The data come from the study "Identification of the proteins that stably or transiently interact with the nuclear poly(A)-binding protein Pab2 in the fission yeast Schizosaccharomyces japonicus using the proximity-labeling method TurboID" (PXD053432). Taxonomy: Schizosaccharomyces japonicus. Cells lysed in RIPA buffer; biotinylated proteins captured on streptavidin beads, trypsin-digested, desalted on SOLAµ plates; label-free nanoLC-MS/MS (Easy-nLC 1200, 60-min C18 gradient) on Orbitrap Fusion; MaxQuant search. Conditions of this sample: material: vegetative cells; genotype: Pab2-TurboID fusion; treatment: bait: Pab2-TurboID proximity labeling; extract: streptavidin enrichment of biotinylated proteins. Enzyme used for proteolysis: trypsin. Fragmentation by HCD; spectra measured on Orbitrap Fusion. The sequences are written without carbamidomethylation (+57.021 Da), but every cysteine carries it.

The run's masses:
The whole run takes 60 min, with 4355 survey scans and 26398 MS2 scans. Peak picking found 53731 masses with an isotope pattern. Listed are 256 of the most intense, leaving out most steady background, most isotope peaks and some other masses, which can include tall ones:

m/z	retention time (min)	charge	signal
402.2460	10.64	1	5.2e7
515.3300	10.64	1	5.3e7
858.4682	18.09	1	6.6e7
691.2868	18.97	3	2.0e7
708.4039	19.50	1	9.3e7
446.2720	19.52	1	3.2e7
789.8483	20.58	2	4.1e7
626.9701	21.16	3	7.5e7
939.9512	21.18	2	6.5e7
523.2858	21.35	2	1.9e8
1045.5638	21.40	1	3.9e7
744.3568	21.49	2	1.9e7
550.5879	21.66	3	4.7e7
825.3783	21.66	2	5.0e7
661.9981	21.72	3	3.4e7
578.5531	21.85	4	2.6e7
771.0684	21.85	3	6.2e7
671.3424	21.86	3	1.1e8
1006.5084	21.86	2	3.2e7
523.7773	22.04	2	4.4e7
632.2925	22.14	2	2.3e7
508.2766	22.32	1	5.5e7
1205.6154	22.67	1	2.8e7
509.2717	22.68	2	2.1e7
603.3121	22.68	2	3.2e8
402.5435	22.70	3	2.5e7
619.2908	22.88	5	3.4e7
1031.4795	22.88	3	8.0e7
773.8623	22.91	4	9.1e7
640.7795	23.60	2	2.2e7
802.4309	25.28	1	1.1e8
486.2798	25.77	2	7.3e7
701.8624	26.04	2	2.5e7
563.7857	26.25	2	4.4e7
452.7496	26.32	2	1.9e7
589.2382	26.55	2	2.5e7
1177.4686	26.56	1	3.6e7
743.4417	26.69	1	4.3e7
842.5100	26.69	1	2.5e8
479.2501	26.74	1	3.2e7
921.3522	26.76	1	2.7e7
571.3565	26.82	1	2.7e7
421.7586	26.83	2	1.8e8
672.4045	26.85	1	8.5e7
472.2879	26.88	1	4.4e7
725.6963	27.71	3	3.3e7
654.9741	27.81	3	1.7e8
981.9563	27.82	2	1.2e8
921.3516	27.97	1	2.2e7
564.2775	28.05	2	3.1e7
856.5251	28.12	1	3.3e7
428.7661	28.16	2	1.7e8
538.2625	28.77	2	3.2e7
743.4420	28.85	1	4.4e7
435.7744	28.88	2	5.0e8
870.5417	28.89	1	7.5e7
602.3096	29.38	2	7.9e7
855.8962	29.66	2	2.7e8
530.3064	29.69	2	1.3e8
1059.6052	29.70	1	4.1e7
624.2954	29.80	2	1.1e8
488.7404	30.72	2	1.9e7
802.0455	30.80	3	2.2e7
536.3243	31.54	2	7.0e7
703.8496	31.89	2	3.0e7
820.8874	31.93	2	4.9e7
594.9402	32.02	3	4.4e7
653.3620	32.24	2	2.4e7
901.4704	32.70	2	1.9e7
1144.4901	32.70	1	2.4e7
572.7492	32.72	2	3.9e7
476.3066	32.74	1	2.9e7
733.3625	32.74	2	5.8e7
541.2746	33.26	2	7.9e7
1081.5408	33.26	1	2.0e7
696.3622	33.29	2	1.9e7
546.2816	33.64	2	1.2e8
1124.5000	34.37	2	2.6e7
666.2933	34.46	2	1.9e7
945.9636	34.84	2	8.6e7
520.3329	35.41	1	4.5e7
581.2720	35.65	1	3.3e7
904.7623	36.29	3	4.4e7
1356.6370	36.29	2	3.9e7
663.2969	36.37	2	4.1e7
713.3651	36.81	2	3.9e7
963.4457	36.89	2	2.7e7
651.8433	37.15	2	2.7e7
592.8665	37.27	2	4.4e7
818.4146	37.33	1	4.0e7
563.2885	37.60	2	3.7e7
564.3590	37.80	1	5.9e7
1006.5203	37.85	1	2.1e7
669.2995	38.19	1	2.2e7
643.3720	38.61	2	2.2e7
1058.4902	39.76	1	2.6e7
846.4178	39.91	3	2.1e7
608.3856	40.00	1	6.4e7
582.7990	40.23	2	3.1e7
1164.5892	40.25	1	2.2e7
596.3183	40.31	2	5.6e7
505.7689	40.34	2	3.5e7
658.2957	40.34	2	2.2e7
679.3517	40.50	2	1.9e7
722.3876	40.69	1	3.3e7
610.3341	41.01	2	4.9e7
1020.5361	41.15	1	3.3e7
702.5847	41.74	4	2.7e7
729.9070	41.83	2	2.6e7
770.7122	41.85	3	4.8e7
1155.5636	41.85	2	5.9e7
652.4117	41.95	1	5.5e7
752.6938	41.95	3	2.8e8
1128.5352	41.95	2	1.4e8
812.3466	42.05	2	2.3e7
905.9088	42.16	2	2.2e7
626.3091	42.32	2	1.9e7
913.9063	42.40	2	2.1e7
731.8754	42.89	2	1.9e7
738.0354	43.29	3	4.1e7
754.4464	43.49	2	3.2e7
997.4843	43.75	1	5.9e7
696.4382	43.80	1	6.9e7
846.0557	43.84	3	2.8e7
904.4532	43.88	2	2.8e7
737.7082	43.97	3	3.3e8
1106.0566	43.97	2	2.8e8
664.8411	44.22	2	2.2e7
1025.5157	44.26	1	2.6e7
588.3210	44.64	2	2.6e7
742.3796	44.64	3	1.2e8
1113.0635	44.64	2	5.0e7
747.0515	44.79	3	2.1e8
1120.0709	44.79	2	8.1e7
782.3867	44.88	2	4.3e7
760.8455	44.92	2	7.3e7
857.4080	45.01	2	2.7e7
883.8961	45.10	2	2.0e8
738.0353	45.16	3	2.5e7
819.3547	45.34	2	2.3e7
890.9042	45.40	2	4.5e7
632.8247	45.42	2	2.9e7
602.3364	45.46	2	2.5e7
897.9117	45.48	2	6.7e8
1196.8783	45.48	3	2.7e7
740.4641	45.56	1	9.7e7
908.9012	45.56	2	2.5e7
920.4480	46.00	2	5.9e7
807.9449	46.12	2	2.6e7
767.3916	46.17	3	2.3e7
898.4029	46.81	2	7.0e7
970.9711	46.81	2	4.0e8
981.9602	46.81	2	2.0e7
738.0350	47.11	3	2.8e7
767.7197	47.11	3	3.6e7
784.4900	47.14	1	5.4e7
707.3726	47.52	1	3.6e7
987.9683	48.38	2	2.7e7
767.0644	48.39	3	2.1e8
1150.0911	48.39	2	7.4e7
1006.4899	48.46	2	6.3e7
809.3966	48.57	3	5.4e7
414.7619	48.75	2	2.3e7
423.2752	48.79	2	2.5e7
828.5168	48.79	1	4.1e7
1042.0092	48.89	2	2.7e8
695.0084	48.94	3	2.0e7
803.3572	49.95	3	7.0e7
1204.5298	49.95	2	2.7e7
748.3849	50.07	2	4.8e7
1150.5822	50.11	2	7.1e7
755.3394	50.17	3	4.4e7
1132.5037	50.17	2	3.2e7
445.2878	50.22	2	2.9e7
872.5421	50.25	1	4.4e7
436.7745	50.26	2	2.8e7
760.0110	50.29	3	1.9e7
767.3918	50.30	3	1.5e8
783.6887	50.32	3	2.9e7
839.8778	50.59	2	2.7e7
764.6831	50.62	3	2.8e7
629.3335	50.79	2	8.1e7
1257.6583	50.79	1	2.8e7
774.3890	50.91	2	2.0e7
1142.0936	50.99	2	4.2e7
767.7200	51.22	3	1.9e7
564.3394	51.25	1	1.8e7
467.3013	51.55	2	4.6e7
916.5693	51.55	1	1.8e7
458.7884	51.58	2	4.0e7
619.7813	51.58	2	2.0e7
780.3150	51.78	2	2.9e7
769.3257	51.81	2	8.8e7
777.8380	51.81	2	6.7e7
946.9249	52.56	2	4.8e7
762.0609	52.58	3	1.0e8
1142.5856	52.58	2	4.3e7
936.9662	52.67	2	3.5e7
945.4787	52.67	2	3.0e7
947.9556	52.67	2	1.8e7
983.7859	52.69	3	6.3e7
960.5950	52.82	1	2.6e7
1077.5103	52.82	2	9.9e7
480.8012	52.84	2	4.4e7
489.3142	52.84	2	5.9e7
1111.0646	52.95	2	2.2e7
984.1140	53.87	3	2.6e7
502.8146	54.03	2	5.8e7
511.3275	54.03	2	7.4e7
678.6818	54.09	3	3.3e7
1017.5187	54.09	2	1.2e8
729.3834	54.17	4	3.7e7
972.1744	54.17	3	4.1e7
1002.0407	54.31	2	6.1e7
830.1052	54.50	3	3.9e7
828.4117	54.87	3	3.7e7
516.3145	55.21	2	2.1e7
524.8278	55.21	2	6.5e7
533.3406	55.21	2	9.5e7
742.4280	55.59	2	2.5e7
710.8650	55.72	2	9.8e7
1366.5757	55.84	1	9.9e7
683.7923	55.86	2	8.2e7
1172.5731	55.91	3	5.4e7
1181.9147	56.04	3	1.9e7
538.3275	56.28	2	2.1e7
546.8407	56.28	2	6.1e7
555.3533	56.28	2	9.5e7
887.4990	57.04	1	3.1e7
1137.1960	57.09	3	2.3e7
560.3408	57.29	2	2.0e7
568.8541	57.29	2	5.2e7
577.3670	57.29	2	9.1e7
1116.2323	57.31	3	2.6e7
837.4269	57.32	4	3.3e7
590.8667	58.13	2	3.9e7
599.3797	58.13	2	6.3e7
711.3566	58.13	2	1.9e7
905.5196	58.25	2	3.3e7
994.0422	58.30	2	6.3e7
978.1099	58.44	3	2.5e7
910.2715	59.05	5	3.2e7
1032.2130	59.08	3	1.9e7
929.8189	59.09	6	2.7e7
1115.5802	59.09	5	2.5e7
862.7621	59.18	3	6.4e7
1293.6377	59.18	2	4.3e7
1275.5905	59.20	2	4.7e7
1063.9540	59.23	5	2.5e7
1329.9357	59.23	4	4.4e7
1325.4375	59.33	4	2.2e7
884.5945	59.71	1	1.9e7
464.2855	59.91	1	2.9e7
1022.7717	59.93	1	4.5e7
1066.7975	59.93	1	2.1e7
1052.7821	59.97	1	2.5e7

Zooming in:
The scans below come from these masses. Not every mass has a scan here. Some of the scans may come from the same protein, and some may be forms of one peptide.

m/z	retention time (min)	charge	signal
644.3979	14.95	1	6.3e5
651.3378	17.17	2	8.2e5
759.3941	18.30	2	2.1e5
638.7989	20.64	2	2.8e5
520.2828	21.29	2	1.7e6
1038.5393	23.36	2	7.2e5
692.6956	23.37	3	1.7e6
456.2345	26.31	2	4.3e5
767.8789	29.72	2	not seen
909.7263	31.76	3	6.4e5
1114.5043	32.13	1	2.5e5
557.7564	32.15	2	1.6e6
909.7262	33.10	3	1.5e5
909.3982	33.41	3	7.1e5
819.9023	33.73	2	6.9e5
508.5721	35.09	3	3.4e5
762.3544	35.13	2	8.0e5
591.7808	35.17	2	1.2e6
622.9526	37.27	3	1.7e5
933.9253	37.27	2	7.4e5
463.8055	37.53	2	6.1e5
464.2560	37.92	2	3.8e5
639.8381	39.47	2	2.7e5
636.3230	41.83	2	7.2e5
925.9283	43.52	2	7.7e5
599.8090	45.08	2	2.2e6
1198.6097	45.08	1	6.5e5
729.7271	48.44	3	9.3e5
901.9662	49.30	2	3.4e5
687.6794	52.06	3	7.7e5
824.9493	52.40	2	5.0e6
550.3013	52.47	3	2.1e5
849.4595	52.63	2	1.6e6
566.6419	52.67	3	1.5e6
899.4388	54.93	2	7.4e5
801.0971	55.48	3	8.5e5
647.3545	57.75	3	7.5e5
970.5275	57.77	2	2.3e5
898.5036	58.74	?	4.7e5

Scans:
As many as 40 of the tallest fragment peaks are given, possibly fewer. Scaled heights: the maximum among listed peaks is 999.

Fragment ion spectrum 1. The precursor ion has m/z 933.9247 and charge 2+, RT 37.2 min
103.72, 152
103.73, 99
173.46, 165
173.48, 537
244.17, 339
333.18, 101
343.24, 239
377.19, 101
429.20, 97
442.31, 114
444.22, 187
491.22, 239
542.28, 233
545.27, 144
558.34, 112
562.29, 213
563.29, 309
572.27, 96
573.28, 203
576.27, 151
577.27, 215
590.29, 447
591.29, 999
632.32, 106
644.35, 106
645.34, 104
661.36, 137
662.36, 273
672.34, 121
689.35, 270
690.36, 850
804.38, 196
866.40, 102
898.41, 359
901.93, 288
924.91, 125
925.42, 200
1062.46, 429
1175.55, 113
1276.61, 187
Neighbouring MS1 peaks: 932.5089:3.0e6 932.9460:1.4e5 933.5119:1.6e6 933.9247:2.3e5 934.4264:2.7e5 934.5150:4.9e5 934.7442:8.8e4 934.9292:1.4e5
Annotation: y(10) 1062.46; y(16)++ 898.41; p-CH4SO++ 901.93; p-NH3++ 925.42; y(8) 804.38; b(4) 444.22; y(12) 1276.61; y(11) 1175.55; y(6) 632.32; y(3) 333.18; int IEEG 429.20
Sequence: APQFM[Oxidation]TIEEGDEGLGEK
Confidence in the match: secure, 99%
Competing matches: n/a
From: Nucleosome assembly protein Nap1 (nap1, B6K249)

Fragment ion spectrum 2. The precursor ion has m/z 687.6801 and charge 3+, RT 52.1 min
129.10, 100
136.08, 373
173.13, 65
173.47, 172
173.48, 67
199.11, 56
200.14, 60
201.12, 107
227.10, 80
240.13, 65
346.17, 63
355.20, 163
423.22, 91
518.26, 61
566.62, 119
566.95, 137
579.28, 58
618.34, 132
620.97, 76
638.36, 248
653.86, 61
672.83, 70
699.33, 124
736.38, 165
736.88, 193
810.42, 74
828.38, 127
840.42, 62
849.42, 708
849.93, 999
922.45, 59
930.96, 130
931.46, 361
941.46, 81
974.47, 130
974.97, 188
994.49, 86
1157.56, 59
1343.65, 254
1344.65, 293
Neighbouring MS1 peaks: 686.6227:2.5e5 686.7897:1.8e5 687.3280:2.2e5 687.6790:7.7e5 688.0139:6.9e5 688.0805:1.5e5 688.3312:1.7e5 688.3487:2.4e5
Annotation: y(14)++ 13C 849.93; y(14)++ 849.42; imm(Y) 136.08; y(11) 13C 1344.65; y(11) 1343.65; y(12)++ 13C 736.88; y(16)++ 13C 974.97; y(12)++ 736.38; int PEK 355.20; y(14)+++ 13C 566.95; y(15)++ 930.96; y(16)++ 974.47; y(6) 828.38; y(5) 699.33; y(14)+++ 566.62; b(2) 201.12; y(1)-H2O 129.10; y(3) 423.22; y(7) 941.46; y(15)+++ 620.97; a(2) 173.13; b(3)-H2O 346.17; y(14)-H2O++ 840.42; int YPEK 518.26
Sequence: LSYPEKPGFTLEFEFEK
Confidence in the match: secure, 99%
Competing matches: n/a
From: Nucleosome assembly protein Nap1 (nap1, B6K249)

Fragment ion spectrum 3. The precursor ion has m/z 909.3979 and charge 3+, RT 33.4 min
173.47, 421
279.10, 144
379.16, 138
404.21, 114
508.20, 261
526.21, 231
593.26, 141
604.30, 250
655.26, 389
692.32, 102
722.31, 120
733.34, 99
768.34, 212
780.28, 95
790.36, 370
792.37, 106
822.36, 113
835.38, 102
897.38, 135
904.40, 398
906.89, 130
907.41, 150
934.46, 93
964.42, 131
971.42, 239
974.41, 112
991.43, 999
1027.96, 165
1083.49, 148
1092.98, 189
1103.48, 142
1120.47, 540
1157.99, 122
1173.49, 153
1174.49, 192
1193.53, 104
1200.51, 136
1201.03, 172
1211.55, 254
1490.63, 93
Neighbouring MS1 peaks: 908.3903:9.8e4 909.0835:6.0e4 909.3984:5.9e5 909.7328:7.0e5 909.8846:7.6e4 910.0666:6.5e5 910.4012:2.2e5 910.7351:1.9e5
Annotation: y(9) 991.43; y(10) 1120.47; y(8) 904.40; b(6)-H2O 655.26; y(7) 790.36; b(11)-H2O 1211.55; y(5) 604.30; b(5)-H2O 526.21; b(7)-H2O 768.34; b(10)-NH3 1083.49; int YD 279.10; b(8)-H2O 897.38; y(3) 404.21; y(9)-NH3 974.41; y(6) 733.34; b(13)-NH3 1490.63
Sequence: EPTSEEIEKGEYDVESNGEAEQEK
Confidence in the match: probable, 90%
Competing matches: n/a
From: Nucleosome assembly protein Nap1 (nap1, B6K249)

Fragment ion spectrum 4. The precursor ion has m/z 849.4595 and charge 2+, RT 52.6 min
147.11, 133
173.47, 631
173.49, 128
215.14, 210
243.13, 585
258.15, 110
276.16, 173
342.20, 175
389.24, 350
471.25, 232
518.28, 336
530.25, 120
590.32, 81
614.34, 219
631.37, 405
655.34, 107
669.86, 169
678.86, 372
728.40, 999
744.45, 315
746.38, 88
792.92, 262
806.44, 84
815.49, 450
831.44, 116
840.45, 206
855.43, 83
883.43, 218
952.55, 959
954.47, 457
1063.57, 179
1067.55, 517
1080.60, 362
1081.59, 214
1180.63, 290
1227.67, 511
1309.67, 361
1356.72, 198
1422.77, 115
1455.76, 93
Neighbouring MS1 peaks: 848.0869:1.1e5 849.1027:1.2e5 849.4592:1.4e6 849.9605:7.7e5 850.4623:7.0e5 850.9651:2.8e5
Annotation: y(12)++ 728.40; y(8) 952.55; b(2) 243.13; b(9) 1067.55; y(10) 1227.67; b(8) 954.47; y(7) 815.49; y(5) 631.37; y(11)++ 678.86; y(9) 1080.60; b(11) 1309.67; y(3) 389.24; y(4) 518.28; y(6) 744.45; b(10) 1180.63; y(13)++ 792.92; b(4) 471.25; y(10)++ 614.34; b(7) 883.43; a(2) 215.14; p-H2O++ 840.45; y(11) 1356.72; y(9)-NH3 1063.57; b(3) 342.20; y(2) 276.16; y(11)-H2O++ 669.86; y(1) 147.11; b(12) 1422.77; y(2)-H2O 258.15; b(11)++ 655.34; b(6) 746.38; a(7) 855.43
Sequence: LEVEFQHAILELEK
Confidence in the match: secure, 99%
Competing matches: n/a
From: Nucleosome assembly protein Nap1 (nap1, B6K249)

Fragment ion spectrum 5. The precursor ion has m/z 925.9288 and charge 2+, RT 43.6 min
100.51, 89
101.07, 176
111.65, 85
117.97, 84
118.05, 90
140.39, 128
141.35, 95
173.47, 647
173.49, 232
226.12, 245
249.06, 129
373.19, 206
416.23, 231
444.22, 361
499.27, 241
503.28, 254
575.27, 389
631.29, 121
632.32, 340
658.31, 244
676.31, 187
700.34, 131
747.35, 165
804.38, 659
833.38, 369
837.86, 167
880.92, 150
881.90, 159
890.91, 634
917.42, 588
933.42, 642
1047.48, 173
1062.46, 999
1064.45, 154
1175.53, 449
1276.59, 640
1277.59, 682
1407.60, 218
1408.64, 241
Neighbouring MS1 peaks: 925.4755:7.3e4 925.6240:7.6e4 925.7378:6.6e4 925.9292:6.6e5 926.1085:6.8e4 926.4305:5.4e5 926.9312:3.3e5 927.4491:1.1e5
Against scan 1, the neutral mass is about 15.99 Da lighter. Shared peaks include scan 1's b(4), y(6), y(8), y(10), y(11) and y(12).
Annotation: y(10) 1062.46; y(12) 13C 1277.59; y(8) 804.38; y(9) 933.42; y(12) 1276.59; p-NH3++ 917.42; y(11) 1175.53; b(5) 575.27; y(15)-NH3++ 833.38; b(4) 444.22; y(6) 632.32; y(5) 503.28; int PQ 226.12; b(6)-H2O 658.31; a(4) 416.23; int PQF 373.19; b(6) 676.31; imm(Q) 101.07; b(9) 1047.48; y(7) 747.35; y(16)-NH3++ 881.90
Sequence: APQFMTIEEGDEGLGEK
Confidence in the match: secure, 99%
Competing matches: n/a
From: Nucleosome assembly protein Nap1 (nap1, B6K249)

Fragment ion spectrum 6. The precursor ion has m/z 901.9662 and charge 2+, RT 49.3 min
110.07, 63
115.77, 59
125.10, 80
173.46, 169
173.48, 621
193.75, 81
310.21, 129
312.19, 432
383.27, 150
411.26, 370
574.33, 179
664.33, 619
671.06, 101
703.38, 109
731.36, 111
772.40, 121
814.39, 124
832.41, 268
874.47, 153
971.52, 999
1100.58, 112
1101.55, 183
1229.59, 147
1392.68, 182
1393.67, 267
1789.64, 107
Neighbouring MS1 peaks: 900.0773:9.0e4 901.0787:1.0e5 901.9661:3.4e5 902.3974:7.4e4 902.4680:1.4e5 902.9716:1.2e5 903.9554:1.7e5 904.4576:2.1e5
Annotation: y(9) 971.52; y(6) 664.33; b(3) 312.19; b(4) 411.26; b(7) 832.41; y(12) 1392.68; b(5) 574.33; y(8) 874.47; a(4) 383.27; y(11) 1229.59; int PLV 310.21; b(7)-H2O 814.39; y(10) 1100.58; int PLVYEE 731.36; b(6) 703.38
Sequence: TPLVYEEPPIPFSGEK
Confidence in the match: probable, 90%
Competing matches: n/a
From: Pho88 family protein (snd302, B6JYW1)

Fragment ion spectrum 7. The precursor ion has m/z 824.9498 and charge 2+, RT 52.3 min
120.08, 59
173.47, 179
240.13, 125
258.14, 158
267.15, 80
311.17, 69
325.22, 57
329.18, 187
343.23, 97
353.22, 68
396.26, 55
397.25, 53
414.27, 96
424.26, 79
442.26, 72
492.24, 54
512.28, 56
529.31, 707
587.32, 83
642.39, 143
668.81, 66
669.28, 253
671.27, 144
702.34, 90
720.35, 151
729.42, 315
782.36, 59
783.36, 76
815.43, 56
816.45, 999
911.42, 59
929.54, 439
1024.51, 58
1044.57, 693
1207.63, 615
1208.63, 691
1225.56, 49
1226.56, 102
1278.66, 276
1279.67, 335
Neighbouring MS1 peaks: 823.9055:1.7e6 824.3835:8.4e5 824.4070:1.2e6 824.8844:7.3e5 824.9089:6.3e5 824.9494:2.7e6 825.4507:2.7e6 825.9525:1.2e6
Annotation: y(8) 816.45; y(5) 529.31; y(10) 1044.57; y(11) 13C 1208.63; y(11) 1207.63; y(9) 929.54; y(12) 13C 1279.67; y(7) 729.42; y(12) 1278.66; int GSLA 329.18; b(3) 258.14; b(7) 720.35; y(6) 642.39; b(3)-H2O 240.13; a(5) 414.27; b(7)-H2O 702.34; b(6)-H2O 587.32; b(5)-H2O 424.26; b(5) 442.26; b(4)-H2O 353.22; y(5)-NH3 512.28; b(8)-H2O 815.43
Sequence: LGSLAYDISSLPASVR
Confidence in the match: secure, 99%
Competing matches: n/a
From: Nucleosome assembly protein Nap1 (nap1, B6K249)

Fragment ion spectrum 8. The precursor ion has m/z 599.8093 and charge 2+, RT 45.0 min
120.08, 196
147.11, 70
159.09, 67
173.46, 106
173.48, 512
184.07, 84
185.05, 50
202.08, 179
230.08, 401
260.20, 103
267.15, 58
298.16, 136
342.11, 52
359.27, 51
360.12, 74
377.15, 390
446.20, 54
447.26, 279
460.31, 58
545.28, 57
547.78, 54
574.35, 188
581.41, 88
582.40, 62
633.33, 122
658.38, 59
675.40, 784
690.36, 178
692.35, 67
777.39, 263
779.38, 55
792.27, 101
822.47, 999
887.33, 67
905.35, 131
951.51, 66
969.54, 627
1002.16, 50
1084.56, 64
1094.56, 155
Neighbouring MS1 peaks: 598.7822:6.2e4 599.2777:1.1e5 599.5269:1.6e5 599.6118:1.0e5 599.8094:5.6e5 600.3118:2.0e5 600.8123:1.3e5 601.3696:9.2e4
Annotation: y(7) 822.47; y(6) 675.40; y(8) 969.54; b(2) 230.08; b(3) 377.15; imm(F) 120.08; y(5) 574.35; a(2) 202.08; y(2) 260.20; b(3)-NH3 360.12; y(1) 147.11; y(9) 1084.56; y(6)-NH3 658.38; y(4) 460.31; y(3) 359.27
Sequence: NDFFTNTVLK
Confidence in the match: secure, 99%
Competing matches: n/a
From: Nucleosome assembly protein Nap1 (nap1, B6K249)

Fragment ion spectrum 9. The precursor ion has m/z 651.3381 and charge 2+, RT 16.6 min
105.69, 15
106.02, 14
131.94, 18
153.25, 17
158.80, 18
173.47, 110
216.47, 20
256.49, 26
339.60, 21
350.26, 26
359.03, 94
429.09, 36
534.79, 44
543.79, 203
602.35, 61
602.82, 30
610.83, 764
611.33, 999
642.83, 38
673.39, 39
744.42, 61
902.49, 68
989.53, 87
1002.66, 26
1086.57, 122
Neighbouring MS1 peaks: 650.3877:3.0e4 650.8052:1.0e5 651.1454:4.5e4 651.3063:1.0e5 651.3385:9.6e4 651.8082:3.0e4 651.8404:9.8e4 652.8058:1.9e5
Annotation: y(12)++ 543.79; y(12) 1086.57; y(11) 989.53; y(10) 902.49; y(8) 744.42; y(6) 602.35; y(12)-H2O++ 534.79; y(7) 673.39; p-NH3++ 642.83
Sequence: NTPSGTAAPISSAK
Confidence in the match: probable, 90%
Competing matches: n/a
From: Nucleosome assembly protein Nap1 (nap1, B6K249)

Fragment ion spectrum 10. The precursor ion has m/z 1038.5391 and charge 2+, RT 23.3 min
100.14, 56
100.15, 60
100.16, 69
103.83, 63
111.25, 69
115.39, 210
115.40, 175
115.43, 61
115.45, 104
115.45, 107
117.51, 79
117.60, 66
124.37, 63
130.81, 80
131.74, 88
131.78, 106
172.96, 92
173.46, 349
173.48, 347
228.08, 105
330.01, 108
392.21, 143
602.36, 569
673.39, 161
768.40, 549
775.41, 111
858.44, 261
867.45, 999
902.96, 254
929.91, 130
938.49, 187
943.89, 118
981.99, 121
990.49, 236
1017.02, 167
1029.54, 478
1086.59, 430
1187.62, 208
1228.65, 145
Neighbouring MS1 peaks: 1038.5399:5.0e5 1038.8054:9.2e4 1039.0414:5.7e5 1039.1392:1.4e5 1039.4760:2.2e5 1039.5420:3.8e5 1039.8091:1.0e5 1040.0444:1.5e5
Relative to scan 9, this peptide measures about 774.40 Da heavier. Shared peaks include scan 9's y(6), y(7) and y(12).
Annotation: y(18)++ 867.45; y(6) 602.36; y(16)++ 768.40; p-H2O++ 1029.54; y(12) 1086.59; y(18)-H2O++ 858.44; y(19)++ 902.96; b(10) 990.49; y(13) 1187.62; y(20)++ 938.49; y(7) 673.39; y(4) 392.21; y(21)++ 981.99; b(8) 775.41
Sequence: LSAAPTPHNTPSGTAAPISSAK
Confidence in the match: secure, 99%
Competing matches: n/a
From: Nucleosome assembly protein Nap1 (nap1, B6K249)

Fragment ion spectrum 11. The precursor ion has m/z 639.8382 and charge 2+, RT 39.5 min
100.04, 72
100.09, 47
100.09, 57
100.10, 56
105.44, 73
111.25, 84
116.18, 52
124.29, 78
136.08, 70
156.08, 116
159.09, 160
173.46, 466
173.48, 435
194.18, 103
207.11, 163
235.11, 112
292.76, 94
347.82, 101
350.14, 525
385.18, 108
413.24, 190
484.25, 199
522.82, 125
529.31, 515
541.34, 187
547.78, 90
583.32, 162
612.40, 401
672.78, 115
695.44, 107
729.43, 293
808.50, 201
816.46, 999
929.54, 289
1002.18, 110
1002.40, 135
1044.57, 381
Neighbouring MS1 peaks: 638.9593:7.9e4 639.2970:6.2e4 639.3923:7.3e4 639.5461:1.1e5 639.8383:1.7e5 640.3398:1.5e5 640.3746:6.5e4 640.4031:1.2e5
Against scan 7, this peptide measures about 370.22 Da lighter. Recurring here: that scan's y(5), y(7), y(8), y(9) and y(10). Moved by the same mass: scan 7's b(7) to 350.14 (b(3) here).
Annotation: y(8) 816.46; b(3) 350.14; y(5) 529.31; y(10) 1044.57; y(7) 729.43; y(9) 929.54; a(2) 207.11; b(2) 235.11; imm(Y) 136.08
Sequence: AYDISSLPASVR
Confidence in the match: probable, 90%
Competing matches: n/a
From: Nucleosome assembly protein Nap1 (nap1, B6K249)

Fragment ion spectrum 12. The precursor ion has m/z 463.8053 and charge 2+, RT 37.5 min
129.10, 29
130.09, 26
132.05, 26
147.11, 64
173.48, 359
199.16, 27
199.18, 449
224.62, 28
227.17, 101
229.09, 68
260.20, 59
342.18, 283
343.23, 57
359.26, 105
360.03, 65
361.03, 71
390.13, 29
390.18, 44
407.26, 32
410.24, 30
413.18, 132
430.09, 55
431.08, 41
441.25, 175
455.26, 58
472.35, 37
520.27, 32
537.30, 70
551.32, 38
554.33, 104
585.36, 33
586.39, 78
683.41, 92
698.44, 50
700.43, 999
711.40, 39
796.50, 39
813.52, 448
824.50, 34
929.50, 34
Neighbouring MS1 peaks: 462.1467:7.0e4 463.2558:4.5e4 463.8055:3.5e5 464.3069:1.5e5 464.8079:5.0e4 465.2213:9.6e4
Annotation: y(6) 700.43; a(2) 199.18; y(7) 813.52; int LNN 342.18; int NNIV 441.25; y(3) 359.26; b(2) 227.17; y(6)-NH3 683.41; y(5) 586.39; int NN 229.09; y(1) 147.11; y(2) 260.20; b(4) 455.26; b(5)-NH3 551.32; y(4) 472.35; y(7)++ 407.26; y(1)-H2O 129.10; y(1)-NH3 130.09
Sequence: LLNNIVIK
Confidence in the match: secure, 99%
Competing matches: n/a
From: Thioredoxin reductase (trr1, B6K4U0)

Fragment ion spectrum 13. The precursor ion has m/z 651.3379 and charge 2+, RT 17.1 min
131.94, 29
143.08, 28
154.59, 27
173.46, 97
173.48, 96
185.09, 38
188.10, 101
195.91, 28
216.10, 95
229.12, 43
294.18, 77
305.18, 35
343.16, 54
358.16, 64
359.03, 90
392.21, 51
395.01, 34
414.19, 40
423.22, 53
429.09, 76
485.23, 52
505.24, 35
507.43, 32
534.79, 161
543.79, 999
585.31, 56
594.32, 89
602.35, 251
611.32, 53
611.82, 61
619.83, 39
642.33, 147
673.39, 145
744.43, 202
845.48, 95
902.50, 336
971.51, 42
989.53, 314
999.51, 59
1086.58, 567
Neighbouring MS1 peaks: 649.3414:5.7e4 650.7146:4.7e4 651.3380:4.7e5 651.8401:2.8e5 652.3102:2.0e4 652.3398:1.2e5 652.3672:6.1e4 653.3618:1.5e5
The same precursor as scan 9. Recurring here: scan 9's y(6), y(7), y(8), y(10), y(11), y(12) and y(12)++.
Annotation: y(12)++ 543.79; y(12) 1086.58; y(10) 902.50; y(11) 989.53; y(6) 602.35; y(8) 744.43; y(12)-H2O++ 534.79; p-H2O++ 642.33; y(7) 673.39; a(2) 188.10; y(9) 845.48; b(2) 216.10; y(13)++ 594.32; y(13)-H2O++ 585.31; int TPSG 343.16; int PSGTAA 485.23; y(4) 392.21; y(11)-H2O 971.51; int PS 185.09; y(3) 305.18; int AA 143.08
Sequence: NTPSGTAAPISSAK
Confidence in the match: secure, 99%
Competing matches: n/a
From: Nucleosome assembly protein Nap1 (nap1, B6K249)

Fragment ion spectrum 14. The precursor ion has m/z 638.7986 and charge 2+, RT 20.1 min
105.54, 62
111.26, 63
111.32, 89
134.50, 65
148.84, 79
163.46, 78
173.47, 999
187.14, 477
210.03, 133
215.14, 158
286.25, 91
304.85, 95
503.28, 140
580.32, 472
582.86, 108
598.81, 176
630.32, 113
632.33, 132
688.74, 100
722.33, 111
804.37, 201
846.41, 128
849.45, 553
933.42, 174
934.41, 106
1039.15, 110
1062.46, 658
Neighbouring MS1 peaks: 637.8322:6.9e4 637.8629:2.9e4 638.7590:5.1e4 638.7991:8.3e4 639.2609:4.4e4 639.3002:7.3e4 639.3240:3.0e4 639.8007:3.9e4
Against scan 5, the neutral mass is about 574.26 Da lighter. The peaks in common include that scan's y(5), y(6), y(8), y(9) and y(10).
Annotation: y(10) 1062.46; a(2) 187.14; y(8) 804.37; y(9) 933.42; b(2) 215.14; y(5) 503.28; y(6) 632.33
Sequence: TIEEGDEGLGEK
Confidence in the match: probable, 90%
Competing matches: n/a
From: Nucleosome assembly protein Nap1 (nap1, B6K249)

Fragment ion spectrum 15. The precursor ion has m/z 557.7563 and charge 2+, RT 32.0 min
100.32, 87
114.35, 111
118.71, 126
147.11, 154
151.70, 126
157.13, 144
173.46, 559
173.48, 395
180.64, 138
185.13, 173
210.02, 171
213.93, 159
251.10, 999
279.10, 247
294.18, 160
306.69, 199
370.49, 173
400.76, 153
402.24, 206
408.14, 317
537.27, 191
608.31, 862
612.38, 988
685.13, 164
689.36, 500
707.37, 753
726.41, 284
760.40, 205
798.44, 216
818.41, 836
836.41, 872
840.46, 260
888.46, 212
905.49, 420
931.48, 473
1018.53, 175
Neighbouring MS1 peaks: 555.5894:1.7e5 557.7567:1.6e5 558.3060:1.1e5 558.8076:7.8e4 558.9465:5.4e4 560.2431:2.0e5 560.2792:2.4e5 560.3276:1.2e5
Annotation: a(2) 251.10; y(7) 836.41; y(5) 608.31; y(7)-H2O 818.41; y(6) 707.37; y(6)-H2O 689.36; b(3) 408.14; b(2) 279.10; y(4) 537.27; y(1) 147.11
Sequence: DYEVAENFK
Confidence in the match: secure, 99%
Competing matches: n/a
From: Nucleosome assembly protein Nap1 (nap1, B6K249)

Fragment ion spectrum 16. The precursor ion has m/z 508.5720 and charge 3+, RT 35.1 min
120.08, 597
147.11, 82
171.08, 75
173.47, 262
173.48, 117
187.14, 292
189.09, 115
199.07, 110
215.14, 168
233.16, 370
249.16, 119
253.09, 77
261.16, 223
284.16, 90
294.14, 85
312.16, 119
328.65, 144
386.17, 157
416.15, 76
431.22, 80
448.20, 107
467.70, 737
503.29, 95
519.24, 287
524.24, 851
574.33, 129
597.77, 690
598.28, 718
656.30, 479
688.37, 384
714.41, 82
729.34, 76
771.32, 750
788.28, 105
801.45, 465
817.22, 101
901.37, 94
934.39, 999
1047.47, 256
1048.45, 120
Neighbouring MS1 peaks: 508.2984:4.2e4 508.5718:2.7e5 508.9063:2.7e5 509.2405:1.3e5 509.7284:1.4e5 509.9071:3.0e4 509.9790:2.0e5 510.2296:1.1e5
Annotation: y(8) 934.39; y(9)++ 524.24; y(7) 771.32; y(8)++ 467.70; y(10)++ 13C 598.28; y(10)++ 597.77; imm(F) 120.08; y(6) 656.30; int IF-CO 233.16; y(5) 519.24; y(9) 1047.47; int IF 261.16; y(7)++ 386.17; y(6)++ 328.65; b(3)-H2O 312.16; a(2) 189.09; b(2)-H2O 199.07; y(4) 448.20; y(1) 147.11; int DH 253.09
Sequence: ESIFLYDHAEGDK
Confidence in the match: secure, 99%
Competing matches: n/a
From: Nucleosome assembly protein Nap1 (nap1, B6K249)

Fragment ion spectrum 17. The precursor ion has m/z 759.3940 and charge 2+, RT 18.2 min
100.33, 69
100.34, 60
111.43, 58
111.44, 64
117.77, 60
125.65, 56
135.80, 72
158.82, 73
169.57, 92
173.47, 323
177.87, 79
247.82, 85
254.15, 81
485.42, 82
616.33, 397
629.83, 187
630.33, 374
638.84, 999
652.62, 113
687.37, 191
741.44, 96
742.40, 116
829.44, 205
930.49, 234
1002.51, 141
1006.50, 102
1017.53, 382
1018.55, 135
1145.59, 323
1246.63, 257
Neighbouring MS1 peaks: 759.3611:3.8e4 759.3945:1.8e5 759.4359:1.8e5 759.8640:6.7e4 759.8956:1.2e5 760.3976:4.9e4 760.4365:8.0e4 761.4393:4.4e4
Annotation: y(6) 616.33; y(11) 1017.53; y(13) 1145.59; y(14) 1246.63; y(10) 930.49; y(9) 829.44; y(7) 687.37; b(3)-H2O 254.15
Sequence: TAVTGASTAAAPAAETK
Confidence in the match: probable, 90%
Competing matches: n/a
From: Pho88 family protein (snd302, B6JYW1)

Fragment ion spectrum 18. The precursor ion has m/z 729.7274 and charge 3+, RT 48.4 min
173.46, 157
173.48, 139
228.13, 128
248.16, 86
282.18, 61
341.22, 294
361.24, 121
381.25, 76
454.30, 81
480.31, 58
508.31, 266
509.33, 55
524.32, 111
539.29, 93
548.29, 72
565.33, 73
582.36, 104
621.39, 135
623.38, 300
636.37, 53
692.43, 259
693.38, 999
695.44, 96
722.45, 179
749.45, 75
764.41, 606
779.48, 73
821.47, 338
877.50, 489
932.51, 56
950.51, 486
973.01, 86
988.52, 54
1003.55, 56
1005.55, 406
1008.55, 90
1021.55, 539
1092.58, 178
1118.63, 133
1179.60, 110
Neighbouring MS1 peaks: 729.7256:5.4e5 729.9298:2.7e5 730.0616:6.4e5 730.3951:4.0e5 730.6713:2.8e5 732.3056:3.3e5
Annotation: y(9) 1021.55; y(8) 950.51; y(7) 821.47; b(6) 623.38; y(4) 508.31; y(6) 692.43; b(7) 722.45; y(10) 1092.58; y(5) 621.39; y(3) 361.24; b(5) 524.32; b(12)-H2O++ 539.29; b(11) 1008.55; y(2) 248.16; y(20)++ 973.01; int PLAV 381.25; b(8) 779.48; b(12)++ 548.29; int PLA 282.18; int PLAVV 480.31; y(8)-H2O 932.51
Sequence: NKPLAVVGGGDSAAEEALFLTK
Confidence in the match: secure, 99%
Competing matches: n/a
From: Thioredoxin reductase (trr1, B6K4U0)
Likely co-fragmented peptide: LNLLQLAPGGHLGR [z=2] - b(2) 228.13; b(3) 341.22; b(4) 454.30; b(5) 582.36; y(7) 693.38; b(6) 695.44; y(8) 764.41; y(9) 877.50; y(10) 1005.55; y(11) 1118.63

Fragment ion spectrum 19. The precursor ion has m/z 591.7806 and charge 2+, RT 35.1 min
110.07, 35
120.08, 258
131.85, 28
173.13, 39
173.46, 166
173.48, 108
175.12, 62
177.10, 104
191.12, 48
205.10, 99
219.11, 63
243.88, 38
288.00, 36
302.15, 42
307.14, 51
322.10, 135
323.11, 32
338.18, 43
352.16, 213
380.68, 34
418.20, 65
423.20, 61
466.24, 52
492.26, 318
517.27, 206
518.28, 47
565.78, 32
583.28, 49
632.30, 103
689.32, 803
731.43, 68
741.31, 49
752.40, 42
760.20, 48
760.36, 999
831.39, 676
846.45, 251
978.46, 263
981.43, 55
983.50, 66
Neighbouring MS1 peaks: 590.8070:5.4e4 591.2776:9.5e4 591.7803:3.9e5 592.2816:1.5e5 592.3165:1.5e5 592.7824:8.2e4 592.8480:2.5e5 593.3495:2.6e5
Annotation: y(7) 760.36; y(6) 689.32; y(8) 831.39; y(9) 978.46; imm(F) 120.08; b(3) 352.16; y(4) 517.27; a(2) 177.10; y(5) 632.30; b(2) 205.10; y(3) 418.20; int FA 219.11; y(1) 175.12; b(4) 423.20; int FA-CO 191.12; y(7)++ 380.68
Sequence: GFFAAGDVQDR
Confidence in the match: secure, 99%
Competing matches: n/a
From: Thioredoxin reductase (trr1, B6K4U0)

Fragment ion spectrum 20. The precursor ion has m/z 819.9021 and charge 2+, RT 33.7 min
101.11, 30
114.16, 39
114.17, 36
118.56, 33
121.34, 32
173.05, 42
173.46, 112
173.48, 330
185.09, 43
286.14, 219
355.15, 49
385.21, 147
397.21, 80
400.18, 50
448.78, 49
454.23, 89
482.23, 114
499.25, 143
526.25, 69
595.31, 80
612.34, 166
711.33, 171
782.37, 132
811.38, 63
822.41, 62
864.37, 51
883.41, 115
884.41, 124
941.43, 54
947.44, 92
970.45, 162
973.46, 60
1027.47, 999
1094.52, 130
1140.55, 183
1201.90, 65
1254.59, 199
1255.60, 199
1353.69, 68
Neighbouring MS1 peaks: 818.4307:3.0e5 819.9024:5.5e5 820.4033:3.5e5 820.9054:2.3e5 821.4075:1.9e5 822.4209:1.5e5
Annotation: y(10) 1027.47; b(3) 286.14; y(12) 13C 1255.60; y(12) 1254.59; y(11) 1140.55; y(6) 711.33; b(6) 612.34; y(9) 970.45; b(4) 385.21; b(5) 499.25; y(7) 782.37; y(8) 13C 884.41; y(8) 883.41; b(5)-NH3 482.23; y(3) 397.21; b(6)-NH3 595.31; y(4) 526.25
Sequence: GDIVNIGSTAGQESYK
Confidence in the match: secure, 99%
Competing matches: n/a
From: Short chain dehydrogenase (SJAG_04027, B6K5Q2)

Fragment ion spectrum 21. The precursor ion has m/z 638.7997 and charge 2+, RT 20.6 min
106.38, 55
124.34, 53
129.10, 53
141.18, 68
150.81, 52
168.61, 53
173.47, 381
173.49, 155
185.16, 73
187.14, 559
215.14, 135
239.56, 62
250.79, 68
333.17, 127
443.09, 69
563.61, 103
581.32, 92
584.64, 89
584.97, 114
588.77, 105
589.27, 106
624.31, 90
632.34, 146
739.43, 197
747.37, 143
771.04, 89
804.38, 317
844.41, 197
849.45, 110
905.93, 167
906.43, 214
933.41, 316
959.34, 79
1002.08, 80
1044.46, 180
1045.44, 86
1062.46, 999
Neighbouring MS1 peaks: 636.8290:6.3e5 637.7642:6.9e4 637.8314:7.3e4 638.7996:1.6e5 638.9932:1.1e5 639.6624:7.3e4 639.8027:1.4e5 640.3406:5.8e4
Same precursor as scan 14. Recurring here: scan 14's b(2), y(6), y(8), y(9) and y(10).
Annotation: y(10) 1062.46; a(2) 187.14; y(8) 804.38; y(9) 933.41; y(10)-H2O 1044.46; y(6) 632.34; b(2) 215.14; y(3) 333.17; y(10)-NH3 1045.44; y(1)-H2O 129.10
Sequence: TIEEGDEGLGEK
Confidence in the match: probable, 90%
Competing matches: n/a
From: Nucleosome assembly protein Nap1 (nap1, B6K249)

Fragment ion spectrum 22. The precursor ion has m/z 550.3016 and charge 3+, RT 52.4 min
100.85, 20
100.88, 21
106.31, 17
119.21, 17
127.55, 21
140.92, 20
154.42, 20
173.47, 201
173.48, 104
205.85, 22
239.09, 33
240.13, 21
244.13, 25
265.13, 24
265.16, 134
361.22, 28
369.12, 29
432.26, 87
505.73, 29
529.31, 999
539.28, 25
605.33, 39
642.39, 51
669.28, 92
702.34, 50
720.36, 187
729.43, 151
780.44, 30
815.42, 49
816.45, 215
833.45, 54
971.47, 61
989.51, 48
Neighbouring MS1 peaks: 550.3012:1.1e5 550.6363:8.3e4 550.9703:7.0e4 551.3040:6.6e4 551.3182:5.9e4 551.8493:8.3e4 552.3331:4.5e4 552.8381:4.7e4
The same neutral mass as scan 7, in a different charge state and at about the same time. Shared peaks include that scan's b(7), y(5), y(6), y(7) and y(8).
Annotation: y(5) 529.31; y(8) 816.45; b(7) 720.36; y(7) 729.43; y(5)++ 265.16; y(4) 432.26; b(8) 833.45; y(6) 642.39; b(7)-H2O 702.34; b(8)-H2O 815.42; b(6) 605.33; y(3) 361.22; b(3)-H2O 240.13
Sequence: LGSLAYDISSLPASVR
Confidence in the match: secure, 99%
Competing matches: n/a
From: Nucleosome assembly protein Nap1 (nap1, B6K249)

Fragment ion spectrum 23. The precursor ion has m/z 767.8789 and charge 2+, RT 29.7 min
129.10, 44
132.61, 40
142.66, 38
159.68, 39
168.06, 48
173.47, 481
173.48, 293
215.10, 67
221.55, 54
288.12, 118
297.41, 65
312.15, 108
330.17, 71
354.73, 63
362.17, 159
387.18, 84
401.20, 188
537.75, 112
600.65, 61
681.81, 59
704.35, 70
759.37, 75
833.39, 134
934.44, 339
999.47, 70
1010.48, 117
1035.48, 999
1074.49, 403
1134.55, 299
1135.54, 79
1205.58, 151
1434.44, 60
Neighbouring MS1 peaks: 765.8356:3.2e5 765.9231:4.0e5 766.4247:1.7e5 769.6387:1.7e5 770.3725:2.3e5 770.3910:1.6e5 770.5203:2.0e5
Annotation: y(9) 1035.48; y(8) 934.44; y(10) 1134.55; b(4) 401.20; y(11) 1205.58; y(7) 833.39; int SEA 288.12; b(3)-H2O 312.15; int SEAV 387.18; p-NH3++ 759.37; b(3) 330.17; y(6) 704.35; y(1)-H2O 129.10
Sequence: ISEAVTTEDEEALK
Confidence in the match: probable, 90%
Competing matches: n/a
From: Nucleosome assembly protein Nap1 (nap1, B6K249)

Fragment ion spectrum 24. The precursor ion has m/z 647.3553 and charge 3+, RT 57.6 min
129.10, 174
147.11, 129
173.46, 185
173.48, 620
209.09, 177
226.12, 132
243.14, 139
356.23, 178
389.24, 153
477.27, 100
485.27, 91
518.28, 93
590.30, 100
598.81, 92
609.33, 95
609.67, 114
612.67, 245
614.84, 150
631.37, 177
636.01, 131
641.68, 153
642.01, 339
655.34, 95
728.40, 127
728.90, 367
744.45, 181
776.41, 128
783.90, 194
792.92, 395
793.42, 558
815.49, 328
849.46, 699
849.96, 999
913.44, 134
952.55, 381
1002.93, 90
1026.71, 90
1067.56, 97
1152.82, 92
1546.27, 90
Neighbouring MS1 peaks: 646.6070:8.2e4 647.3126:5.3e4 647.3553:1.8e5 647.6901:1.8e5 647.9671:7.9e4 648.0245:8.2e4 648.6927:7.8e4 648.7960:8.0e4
Compared with scan 4, the neutral mass is about 242.14 Da heavier. Shared peaks include that scan's y(3), y(4), y(5), y(6), y(7), y(8), y(12)++ and y(13)++. Shifted by that mass, divided by the ion's charge: that scan's b(2) to 485.27 (b(4) here), b(11)++ to 776.41 (b(13)++ here).
Annotation: y(14)++ 13C 849.96; y(14)++ 849.46; y(13)++ 13C 793.42; y(13)++ 792.92; y(8) 952.55; p-NH3+++ 13C 642.01; y(7) 815.49; y(13)-H2O++ 783.90; y(6) 744.45; b(3) 356.23; y(5) 631.37; y(1)-H2O 129.10; p-NH3+++ 641.68; y(3) 389.24; b(2) 243.14; b(2)-NH3 226.12; y(1) 147.11; b(13)++ 776.41; y(12)++ 728.40; b(10)-NH3++ 590.30; b(11)++ 655.34; y(4) 518.28; b(10)++ 598.81; b(4) 485.27
Sequence: NKLEVEFQHAILELEK
Confidence in the match: secure, 99%
Competing matches: n/a
From: Nucleosome assembly protein Nap1 (nap1, B6K249)

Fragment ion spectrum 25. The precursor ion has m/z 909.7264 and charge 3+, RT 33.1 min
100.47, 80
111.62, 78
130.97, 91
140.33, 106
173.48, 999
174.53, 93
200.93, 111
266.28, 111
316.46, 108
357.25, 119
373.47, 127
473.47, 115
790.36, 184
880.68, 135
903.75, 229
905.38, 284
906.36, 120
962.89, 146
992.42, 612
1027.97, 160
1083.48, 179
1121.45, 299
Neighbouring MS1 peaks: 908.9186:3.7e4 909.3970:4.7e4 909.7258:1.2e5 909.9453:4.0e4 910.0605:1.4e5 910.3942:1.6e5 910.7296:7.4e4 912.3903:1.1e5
Compared with scan 3, this peptide measures about 0.99 Da heavier. Shared peaks include scan 3's y(7). Shifted by that mass: scan 3's y(8) to 905.38, y(9) to 992.42, y(10) to 1121.45.
Annotation: y(9) 992.42; y(10) 1121.45; y(8) 905.38; y(7) 790.36; b(10)-NH3 1083.48; y(18)++ 1027.97; y(17)-NH3++ 962.89
Sequence: EPTSEEIEKGEYDVESN[Deamidated]GEAEQEK
Confidence in the match: uncertain, 60%
Competing matches: n/a
From: Nucleosome assembly protein Nap1 (nap1, B6K249), if the peptide is right

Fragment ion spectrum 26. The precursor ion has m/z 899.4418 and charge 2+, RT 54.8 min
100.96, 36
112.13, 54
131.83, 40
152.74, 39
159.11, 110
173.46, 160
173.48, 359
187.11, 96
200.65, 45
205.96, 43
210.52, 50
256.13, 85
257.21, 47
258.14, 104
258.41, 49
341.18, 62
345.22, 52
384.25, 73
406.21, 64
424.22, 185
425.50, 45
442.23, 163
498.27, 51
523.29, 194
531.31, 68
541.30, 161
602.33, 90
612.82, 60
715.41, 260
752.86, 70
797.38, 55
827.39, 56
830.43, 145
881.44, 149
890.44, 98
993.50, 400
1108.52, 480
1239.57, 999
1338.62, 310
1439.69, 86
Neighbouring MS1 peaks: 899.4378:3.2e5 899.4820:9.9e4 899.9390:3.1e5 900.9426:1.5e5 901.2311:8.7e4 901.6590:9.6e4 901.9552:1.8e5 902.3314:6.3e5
Annotation: y(10) 1239.57; y(9) 1108.52; y(8) 993.50; y(11) 1338.62; y(6) 715.41; b(5)-H2O 442.23; b(6)-H2O 541.30; y(7) 830.43; a(2) 159.11; b(3) 258.14; p-H2O++ 890.44; b(2) 187.11; y(5) 602.33; y(12) 1439.69; b(4)-H2O 341.18; y(14)-H2O++ 797.38; y(3) 345.22
Sequence: SVATTVMDYDLEQLGR
Confidence in the match: secure, 99%
Competing matches: n/a
From: Pho88 family protein (snd302, B6JYW1)

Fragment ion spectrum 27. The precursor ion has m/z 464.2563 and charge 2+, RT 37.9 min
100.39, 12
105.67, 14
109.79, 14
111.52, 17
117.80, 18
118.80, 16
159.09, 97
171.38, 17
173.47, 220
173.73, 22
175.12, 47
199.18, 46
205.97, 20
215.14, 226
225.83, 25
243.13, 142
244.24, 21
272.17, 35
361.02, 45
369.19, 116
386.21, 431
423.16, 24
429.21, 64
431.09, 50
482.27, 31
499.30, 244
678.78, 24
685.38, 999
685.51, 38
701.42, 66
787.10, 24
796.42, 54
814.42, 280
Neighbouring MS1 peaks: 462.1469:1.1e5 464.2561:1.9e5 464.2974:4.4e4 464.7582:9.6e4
Annotation: y(5) 685.38; y(3) 386.21; y(6) 814.42; y(4) 499.30; a(2) 215.14; b(2) 243.13; y(3)-NH3 369.19; imm(W) 159.09; b(3) 429.21; y(6)-H2O 796.42; y(1) 175.12; y(4)-NH3 482.27
Sequence: IEWLPNR
Confidence in the match: secure, 99%
Competing matches: n/a
From: Nucleosome assembly protein Nap1 (nap1, B6K249)

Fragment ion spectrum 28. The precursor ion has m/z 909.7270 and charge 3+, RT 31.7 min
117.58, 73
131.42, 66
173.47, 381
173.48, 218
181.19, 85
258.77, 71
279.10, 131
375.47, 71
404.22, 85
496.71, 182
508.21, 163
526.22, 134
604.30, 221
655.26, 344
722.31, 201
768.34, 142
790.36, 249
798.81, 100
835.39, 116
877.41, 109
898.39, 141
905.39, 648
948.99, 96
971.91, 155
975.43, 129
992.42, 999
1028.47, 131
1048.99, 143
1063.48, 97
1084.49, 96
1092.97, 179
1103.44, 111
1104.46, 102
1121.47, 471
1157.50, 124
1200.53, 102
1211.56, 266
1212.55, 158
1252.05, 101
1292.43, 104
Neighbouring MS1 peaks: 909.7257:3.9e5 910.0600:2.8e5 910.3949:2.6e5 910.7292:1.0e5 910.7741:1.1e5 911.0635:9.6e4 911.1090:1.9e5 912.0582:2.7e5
Against scan 3, this peptide measures about 0.99 Da heavier. The peaks in common include scan 3's y(3), y(5) and y(7). Moved by the same mass: scan 3's y(8) to 905.39, y(9) to 992.42, y(10) to 1121.47.
Annotation: y(9) 992.42; y(8) 905.39; y(10) 1121.47; b(6)-H2O 655.26; b(11)-H2O 1211.56; y(7) 790.36; y(5) 604.30; y(9)++ 496.71; b(11)-NH3 1212.55; b(7)-H2O 768.34; y(16)-NH3++ 898.39; b(5)-H2O 526.22; int YD 279.10; y(21)++ 1200.53; y(3) 404.22
Sequence: EPTSEEIEKGEYDVESN[Deamidated]GEAEQEK
Confidence in the match: probable, 90%
Competing matches: n/a
From: Nucleosome assembly protein Nap1 (nap1, B6K249)

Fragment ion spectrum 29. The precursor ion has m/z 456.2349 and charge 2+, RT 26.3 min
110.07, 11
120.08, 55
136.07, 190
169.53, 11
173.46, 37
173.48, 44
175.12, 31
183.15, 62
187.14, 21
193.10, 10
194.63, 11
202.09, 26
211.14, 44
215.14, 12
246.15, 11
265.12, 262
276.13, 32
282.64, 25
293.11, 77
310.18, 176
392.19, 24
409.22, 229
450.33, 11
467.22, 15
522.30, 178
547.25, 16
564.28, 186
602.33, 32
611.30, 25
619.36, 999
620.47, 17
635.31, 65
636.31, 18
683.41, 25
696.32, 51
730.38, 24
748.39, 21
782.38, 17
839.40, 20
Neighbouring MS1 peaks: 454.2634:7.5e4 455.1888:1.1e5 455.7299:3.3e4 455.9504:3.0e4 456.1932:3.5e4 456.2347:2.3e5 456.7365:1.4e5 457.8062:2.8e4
Annotation: y(5) 619.36; a(2) 265.12; y(3) 409.22; imm(Y) 136.07; y(4) 522.30; y(5)++ 310.18; b(2) 293.11; int PL-CO 183.15; int PL 211.14; y(5)-NH3 602.33; y(1) 175.12; y(6)-H2O 730.38; y(3)-NH3 392.19; y(6) 748.39; y(2) 246.15
Sequence: YEPLYAR
Confidence in the match: secure, 99%
Competing matches: n/a
From: Nucleosome assembly protein Nap1 (nap1, B6K249)

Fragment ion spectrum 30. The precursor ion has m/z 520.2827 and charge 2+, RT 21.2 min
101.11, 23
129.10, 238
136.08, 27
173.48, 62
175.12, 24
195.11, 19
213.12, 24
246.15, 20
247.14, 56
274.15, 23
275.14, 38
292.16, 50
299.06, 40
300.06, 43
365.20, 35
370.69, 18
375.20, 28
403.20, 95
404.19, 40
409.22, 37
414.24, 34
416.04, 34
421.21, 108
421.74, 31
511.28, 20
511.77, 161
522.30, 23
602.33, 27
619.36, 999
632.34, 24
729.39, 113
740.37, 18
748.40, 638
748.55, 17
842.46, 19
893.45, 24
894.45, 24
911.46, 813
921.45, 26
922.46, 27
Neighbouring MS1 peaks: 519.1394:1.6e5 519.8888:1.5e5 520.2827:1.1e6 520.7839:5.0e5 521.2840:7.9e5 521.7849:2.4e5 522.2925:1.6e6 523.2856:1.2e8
Relative to scan 29, the neutral mass is about 128.10 Da heavier. Shared peaks include that scan's y(1), y(2), y(3), y(4), y(5) and y(6). Moved by the same mass: scan 29's b(2) to 421.21 (b(3) here).
Annotation: y(5) 619.36; y(7) 911.46; y(6) 748.40; p-NH3++ 511.77; b(3) 421.21; b(3)-H2O 403.20; b(2) 292.16; b(3)-NH3 404.19; b(2)-NH3 275.14; y(3) 409.22; imm(Y) 136.08; y(5)-NH3 602.33; y(1) 175.12; y(7)-NH3 894.45; y(7)-H2O 893.45; a(1) 101.11; y(4) 522.30; b(2)-H2O 274.15; p-H2O++ 511.28; y(2) 246.15
Sequence: KYEPLYAR
Confidence in the match: secure, 99%
Competing matches: n/a
From: Nucleosome assembly protein Nap1 (nap1, B6K249)

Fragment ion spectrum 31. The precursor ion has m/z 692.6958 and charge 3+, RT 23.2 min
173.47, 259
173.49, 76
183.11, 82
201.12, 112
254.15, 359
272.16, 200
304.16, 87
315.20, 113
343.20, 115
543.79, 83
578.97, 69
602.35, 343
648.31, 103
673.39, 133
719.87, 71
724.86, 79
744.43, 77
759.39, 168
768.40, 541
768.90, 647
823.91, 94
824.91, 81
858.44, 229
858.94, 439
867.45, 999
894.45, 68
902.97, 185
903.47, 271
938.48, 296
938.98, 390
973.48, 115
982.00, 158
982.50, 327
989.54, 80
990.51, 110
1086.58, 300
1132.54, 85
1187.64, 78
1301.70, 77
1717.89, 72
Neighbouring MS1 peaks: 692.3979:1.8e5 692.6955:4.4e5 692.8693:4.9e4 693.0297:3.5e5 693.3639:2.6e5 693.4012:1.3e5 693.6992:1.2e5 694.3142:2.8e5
Same neutral mass as scan 10, in a different charge state and at about the same time. The peaks in common include scan 10's y(7), y(12), y(13), y(16)++, y(18)++, y(19)++, y(20)++ and y(21)++.
Annotation: y(18)++ 867.45; y(16)++ 13C 768.90; y(16)++ 768.40; y(18)-NH3++ 858.94; y(20)++ 13C 938.98; b(3)-H2O 254.15; y(6) 602.35; y(21)++ 13C 982.50; y(12) 1086.58; y(20)++ 938.48; y(19)++ 13C 903.47; y(18)-H2O++ 858.44; b(3) 272.16; y(19)++ 902.97; y(16)-H2O++ 759.39; y(21)++ 982.00; y(7) 673.39; b(10)-NH3 973.48; b(4) 343.20; a(4) 315.20; b(2) 201.12; b(10) 990.51; int PTPHNT 648.31; y(12)++ 543.79; b(2)-H2O 183.11; y(11) 989.54; y(13) 1187.64; y(8) 744.43; y(15)++ 719.87; y(19)-NH3++ 894.45
Sequence: LSAAPTPHNTPSGTAAPISSAK
Confidence in the match: secure, 99%
Competing matches: n/a
From: Nucleosome assembly protein Nap1 (nap1, B6K249)

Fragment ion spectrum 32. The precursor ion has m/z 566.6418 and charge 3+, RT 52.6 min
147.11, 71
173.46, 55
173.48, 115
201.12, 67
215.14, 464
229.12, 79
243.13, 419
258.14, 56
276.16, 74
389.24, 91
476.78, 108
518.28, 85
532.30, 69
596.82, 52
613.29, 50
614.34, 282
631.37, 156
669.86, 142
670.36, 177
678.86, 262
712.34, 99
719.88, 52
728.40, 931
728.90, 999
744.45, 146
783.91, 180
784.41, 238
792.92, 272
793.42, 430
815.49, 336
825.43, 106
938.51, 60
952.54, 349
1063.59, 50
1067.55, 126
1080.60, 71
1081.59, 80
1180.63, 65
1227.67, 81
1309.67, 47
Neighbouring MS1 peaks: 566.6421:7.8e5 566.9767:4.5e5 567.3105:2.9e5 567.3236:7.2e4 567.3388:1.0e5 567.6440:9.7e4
The same neutral mass as scan 4, in a different charge state and at about the same time. Recurring here: that scan's y(7), y(8), y(9), y(10), y(10)++, y(11)++, y(12)++ and y(13)++.
Annotation: y(12)++ 13C 728.90; y(12)++ 728.40; a(2) 215.14; y(13)++ 13C 793.42; b(2) 243.13; y(8) 952.54; y(7) 815.49; y(10)++ 614.34; y(13)++ 792.92; y(11)++ 678.86; y(13)-H2O++ 13C 784.41; y(13)-H2O++ 783.91; y(11)-H2O++ 13C 670.36; y(5) 631.37; y(6) 744.45; y(11)-H2O++ 669.86; b(9) 1067.55; y(8)++ 476.78; y(3) 389.24; y(4) 518.28; y(10) 1227.67; int EV 229.12; y(2) 276.16; y(9) 1080.60; y(1) 147.11; int EV-CO 201.12; b(10) 1180.63; y(2)-H2O 258.14; y(12)-NH3++ 719.88; b(11) 1309.67
Sequence: LEVEFQHAILELEK
Confidence in the match: secure, 99%
Competing matches: n/a
From: Nucleosome assembly protein Nap1 (nap1, B6K249)

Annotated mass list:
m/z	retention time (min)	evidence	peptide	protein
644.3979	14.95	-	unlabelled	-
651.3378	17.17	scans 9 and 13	NTPSGTAAPISSAK	nap1
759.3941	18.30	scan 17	TAVTGASTAAAPAAETK	snd302
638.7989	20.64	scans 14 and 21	TIEEGDEGLGEK	nap1
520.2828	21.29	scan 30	KYEPLYAR	nap1
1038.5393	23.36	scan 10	LSAAPTPHNTPSGTAAPISSAK	nap1
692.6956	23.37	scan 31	LSAAPTPHNTPSGTAAPISSAK	nap1
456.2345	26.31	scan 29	YEPLYAR	nap1
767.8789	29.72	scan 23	ISEAVTTEDEEALK	nap1
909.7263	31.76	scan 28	EPTSEEIEKGEYDVESN[Deamidated]GEAEQEK	nap1
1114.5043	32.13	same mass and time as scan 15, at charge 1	DYEVAENFK	nap1
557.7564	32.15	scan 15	DYEVAENFK	nap1
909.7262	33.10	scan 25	EPTSEEIEKGEYDVESN[Deamidated]GEAEQEK (uncertain)	nap1, if the peptide is right
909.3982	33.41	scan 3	EPTSEEIEKGEYDVESNGEAEQEK	nap1
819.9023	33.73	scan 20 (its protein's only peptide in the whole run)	GDIVNIGSTAGQESYK	Short chain dehydrogenase (B6K5Q2) (rests on one peptide)
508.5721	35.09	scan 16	ESIFLYDHAEGDK	nap1
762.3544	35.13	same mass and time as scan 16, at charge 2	ESIFLYDHAEGDK	nap1
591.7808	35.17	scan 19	GFFAAGDVQDR	trr1
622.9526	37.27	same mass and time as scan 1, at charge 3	APQFM[Oxidation]TIEEGDEGLGEK	nap1
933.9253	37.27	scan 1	APQFM[Oxidation]TIEEGDEGLGEK	nap1
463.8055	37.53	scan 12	LLNNIVIK	trr1
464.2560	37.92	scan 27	IEWLPNR	nap1
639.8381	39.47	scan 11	AYDISSLPASVR	nap1
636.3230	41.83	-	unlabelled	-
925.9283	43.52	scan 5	APQFMTIEEGDEGLGEK	nap1
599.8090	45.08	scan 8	NDFFTNTVLK	nap1
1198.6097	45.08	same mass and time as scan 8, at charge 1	NDFFTNTVLK	nap1
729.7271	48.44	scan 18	NKPLAVVGGGDSAAEEALFLTK	trr1
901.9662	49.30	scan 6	TPLVYEEPPIPFSGEK	snd302
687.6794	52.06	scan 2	LSYPEKPGFTLEFEFEK	nap1
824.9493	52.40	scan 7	LGSLAYDISSLPASVR	nap1
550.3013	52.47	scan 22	LGSLAYDISSLPASVR	nap1
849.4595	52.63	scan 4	LEVEFQHAILELEK	nap1
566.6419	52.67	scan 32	LEVEFQHAILELEK	nap1
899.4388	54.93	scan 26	SVATTVMDYDLEQLGR	snd302
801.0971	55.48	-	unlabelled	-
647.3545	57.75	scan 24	NKLEVEFQHAILELEK	nap1
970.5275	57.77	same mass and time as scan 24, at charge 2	NKLEVEFQHAILELEK	nap1
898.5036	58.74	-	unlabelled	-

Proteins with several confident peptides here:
- Scans 1, 2, 3, 4, 5, 7, 8, 9, 10, 11, 13, 14, 15, 16, 21, 22, 23, 24, 27, 28, 29, 30, 31 and 32: 17 peptides of Nucleosome assembly protein Nap1 (nap1, B6K249). These scans cover residues 15-69, 83-98, 103-110, 120-143, 164-177, 184-210, 222-241 and 304-312 of its 387 residues. Scan 25 may belong here too.
- Scans 6, 17 and 26: 3 peptides of Pho88 family protein (snd302, B6JYW1). These scans cover residues 61-76, 80-95 and 168-184 of its 199 residues.
- Scans 12, 18 and 19: 3 peptides of Thioredoxin reductase (trr1, B6K4U0). These scans cover residues 153-174, 221-228 and 281-291 of its 324 residues.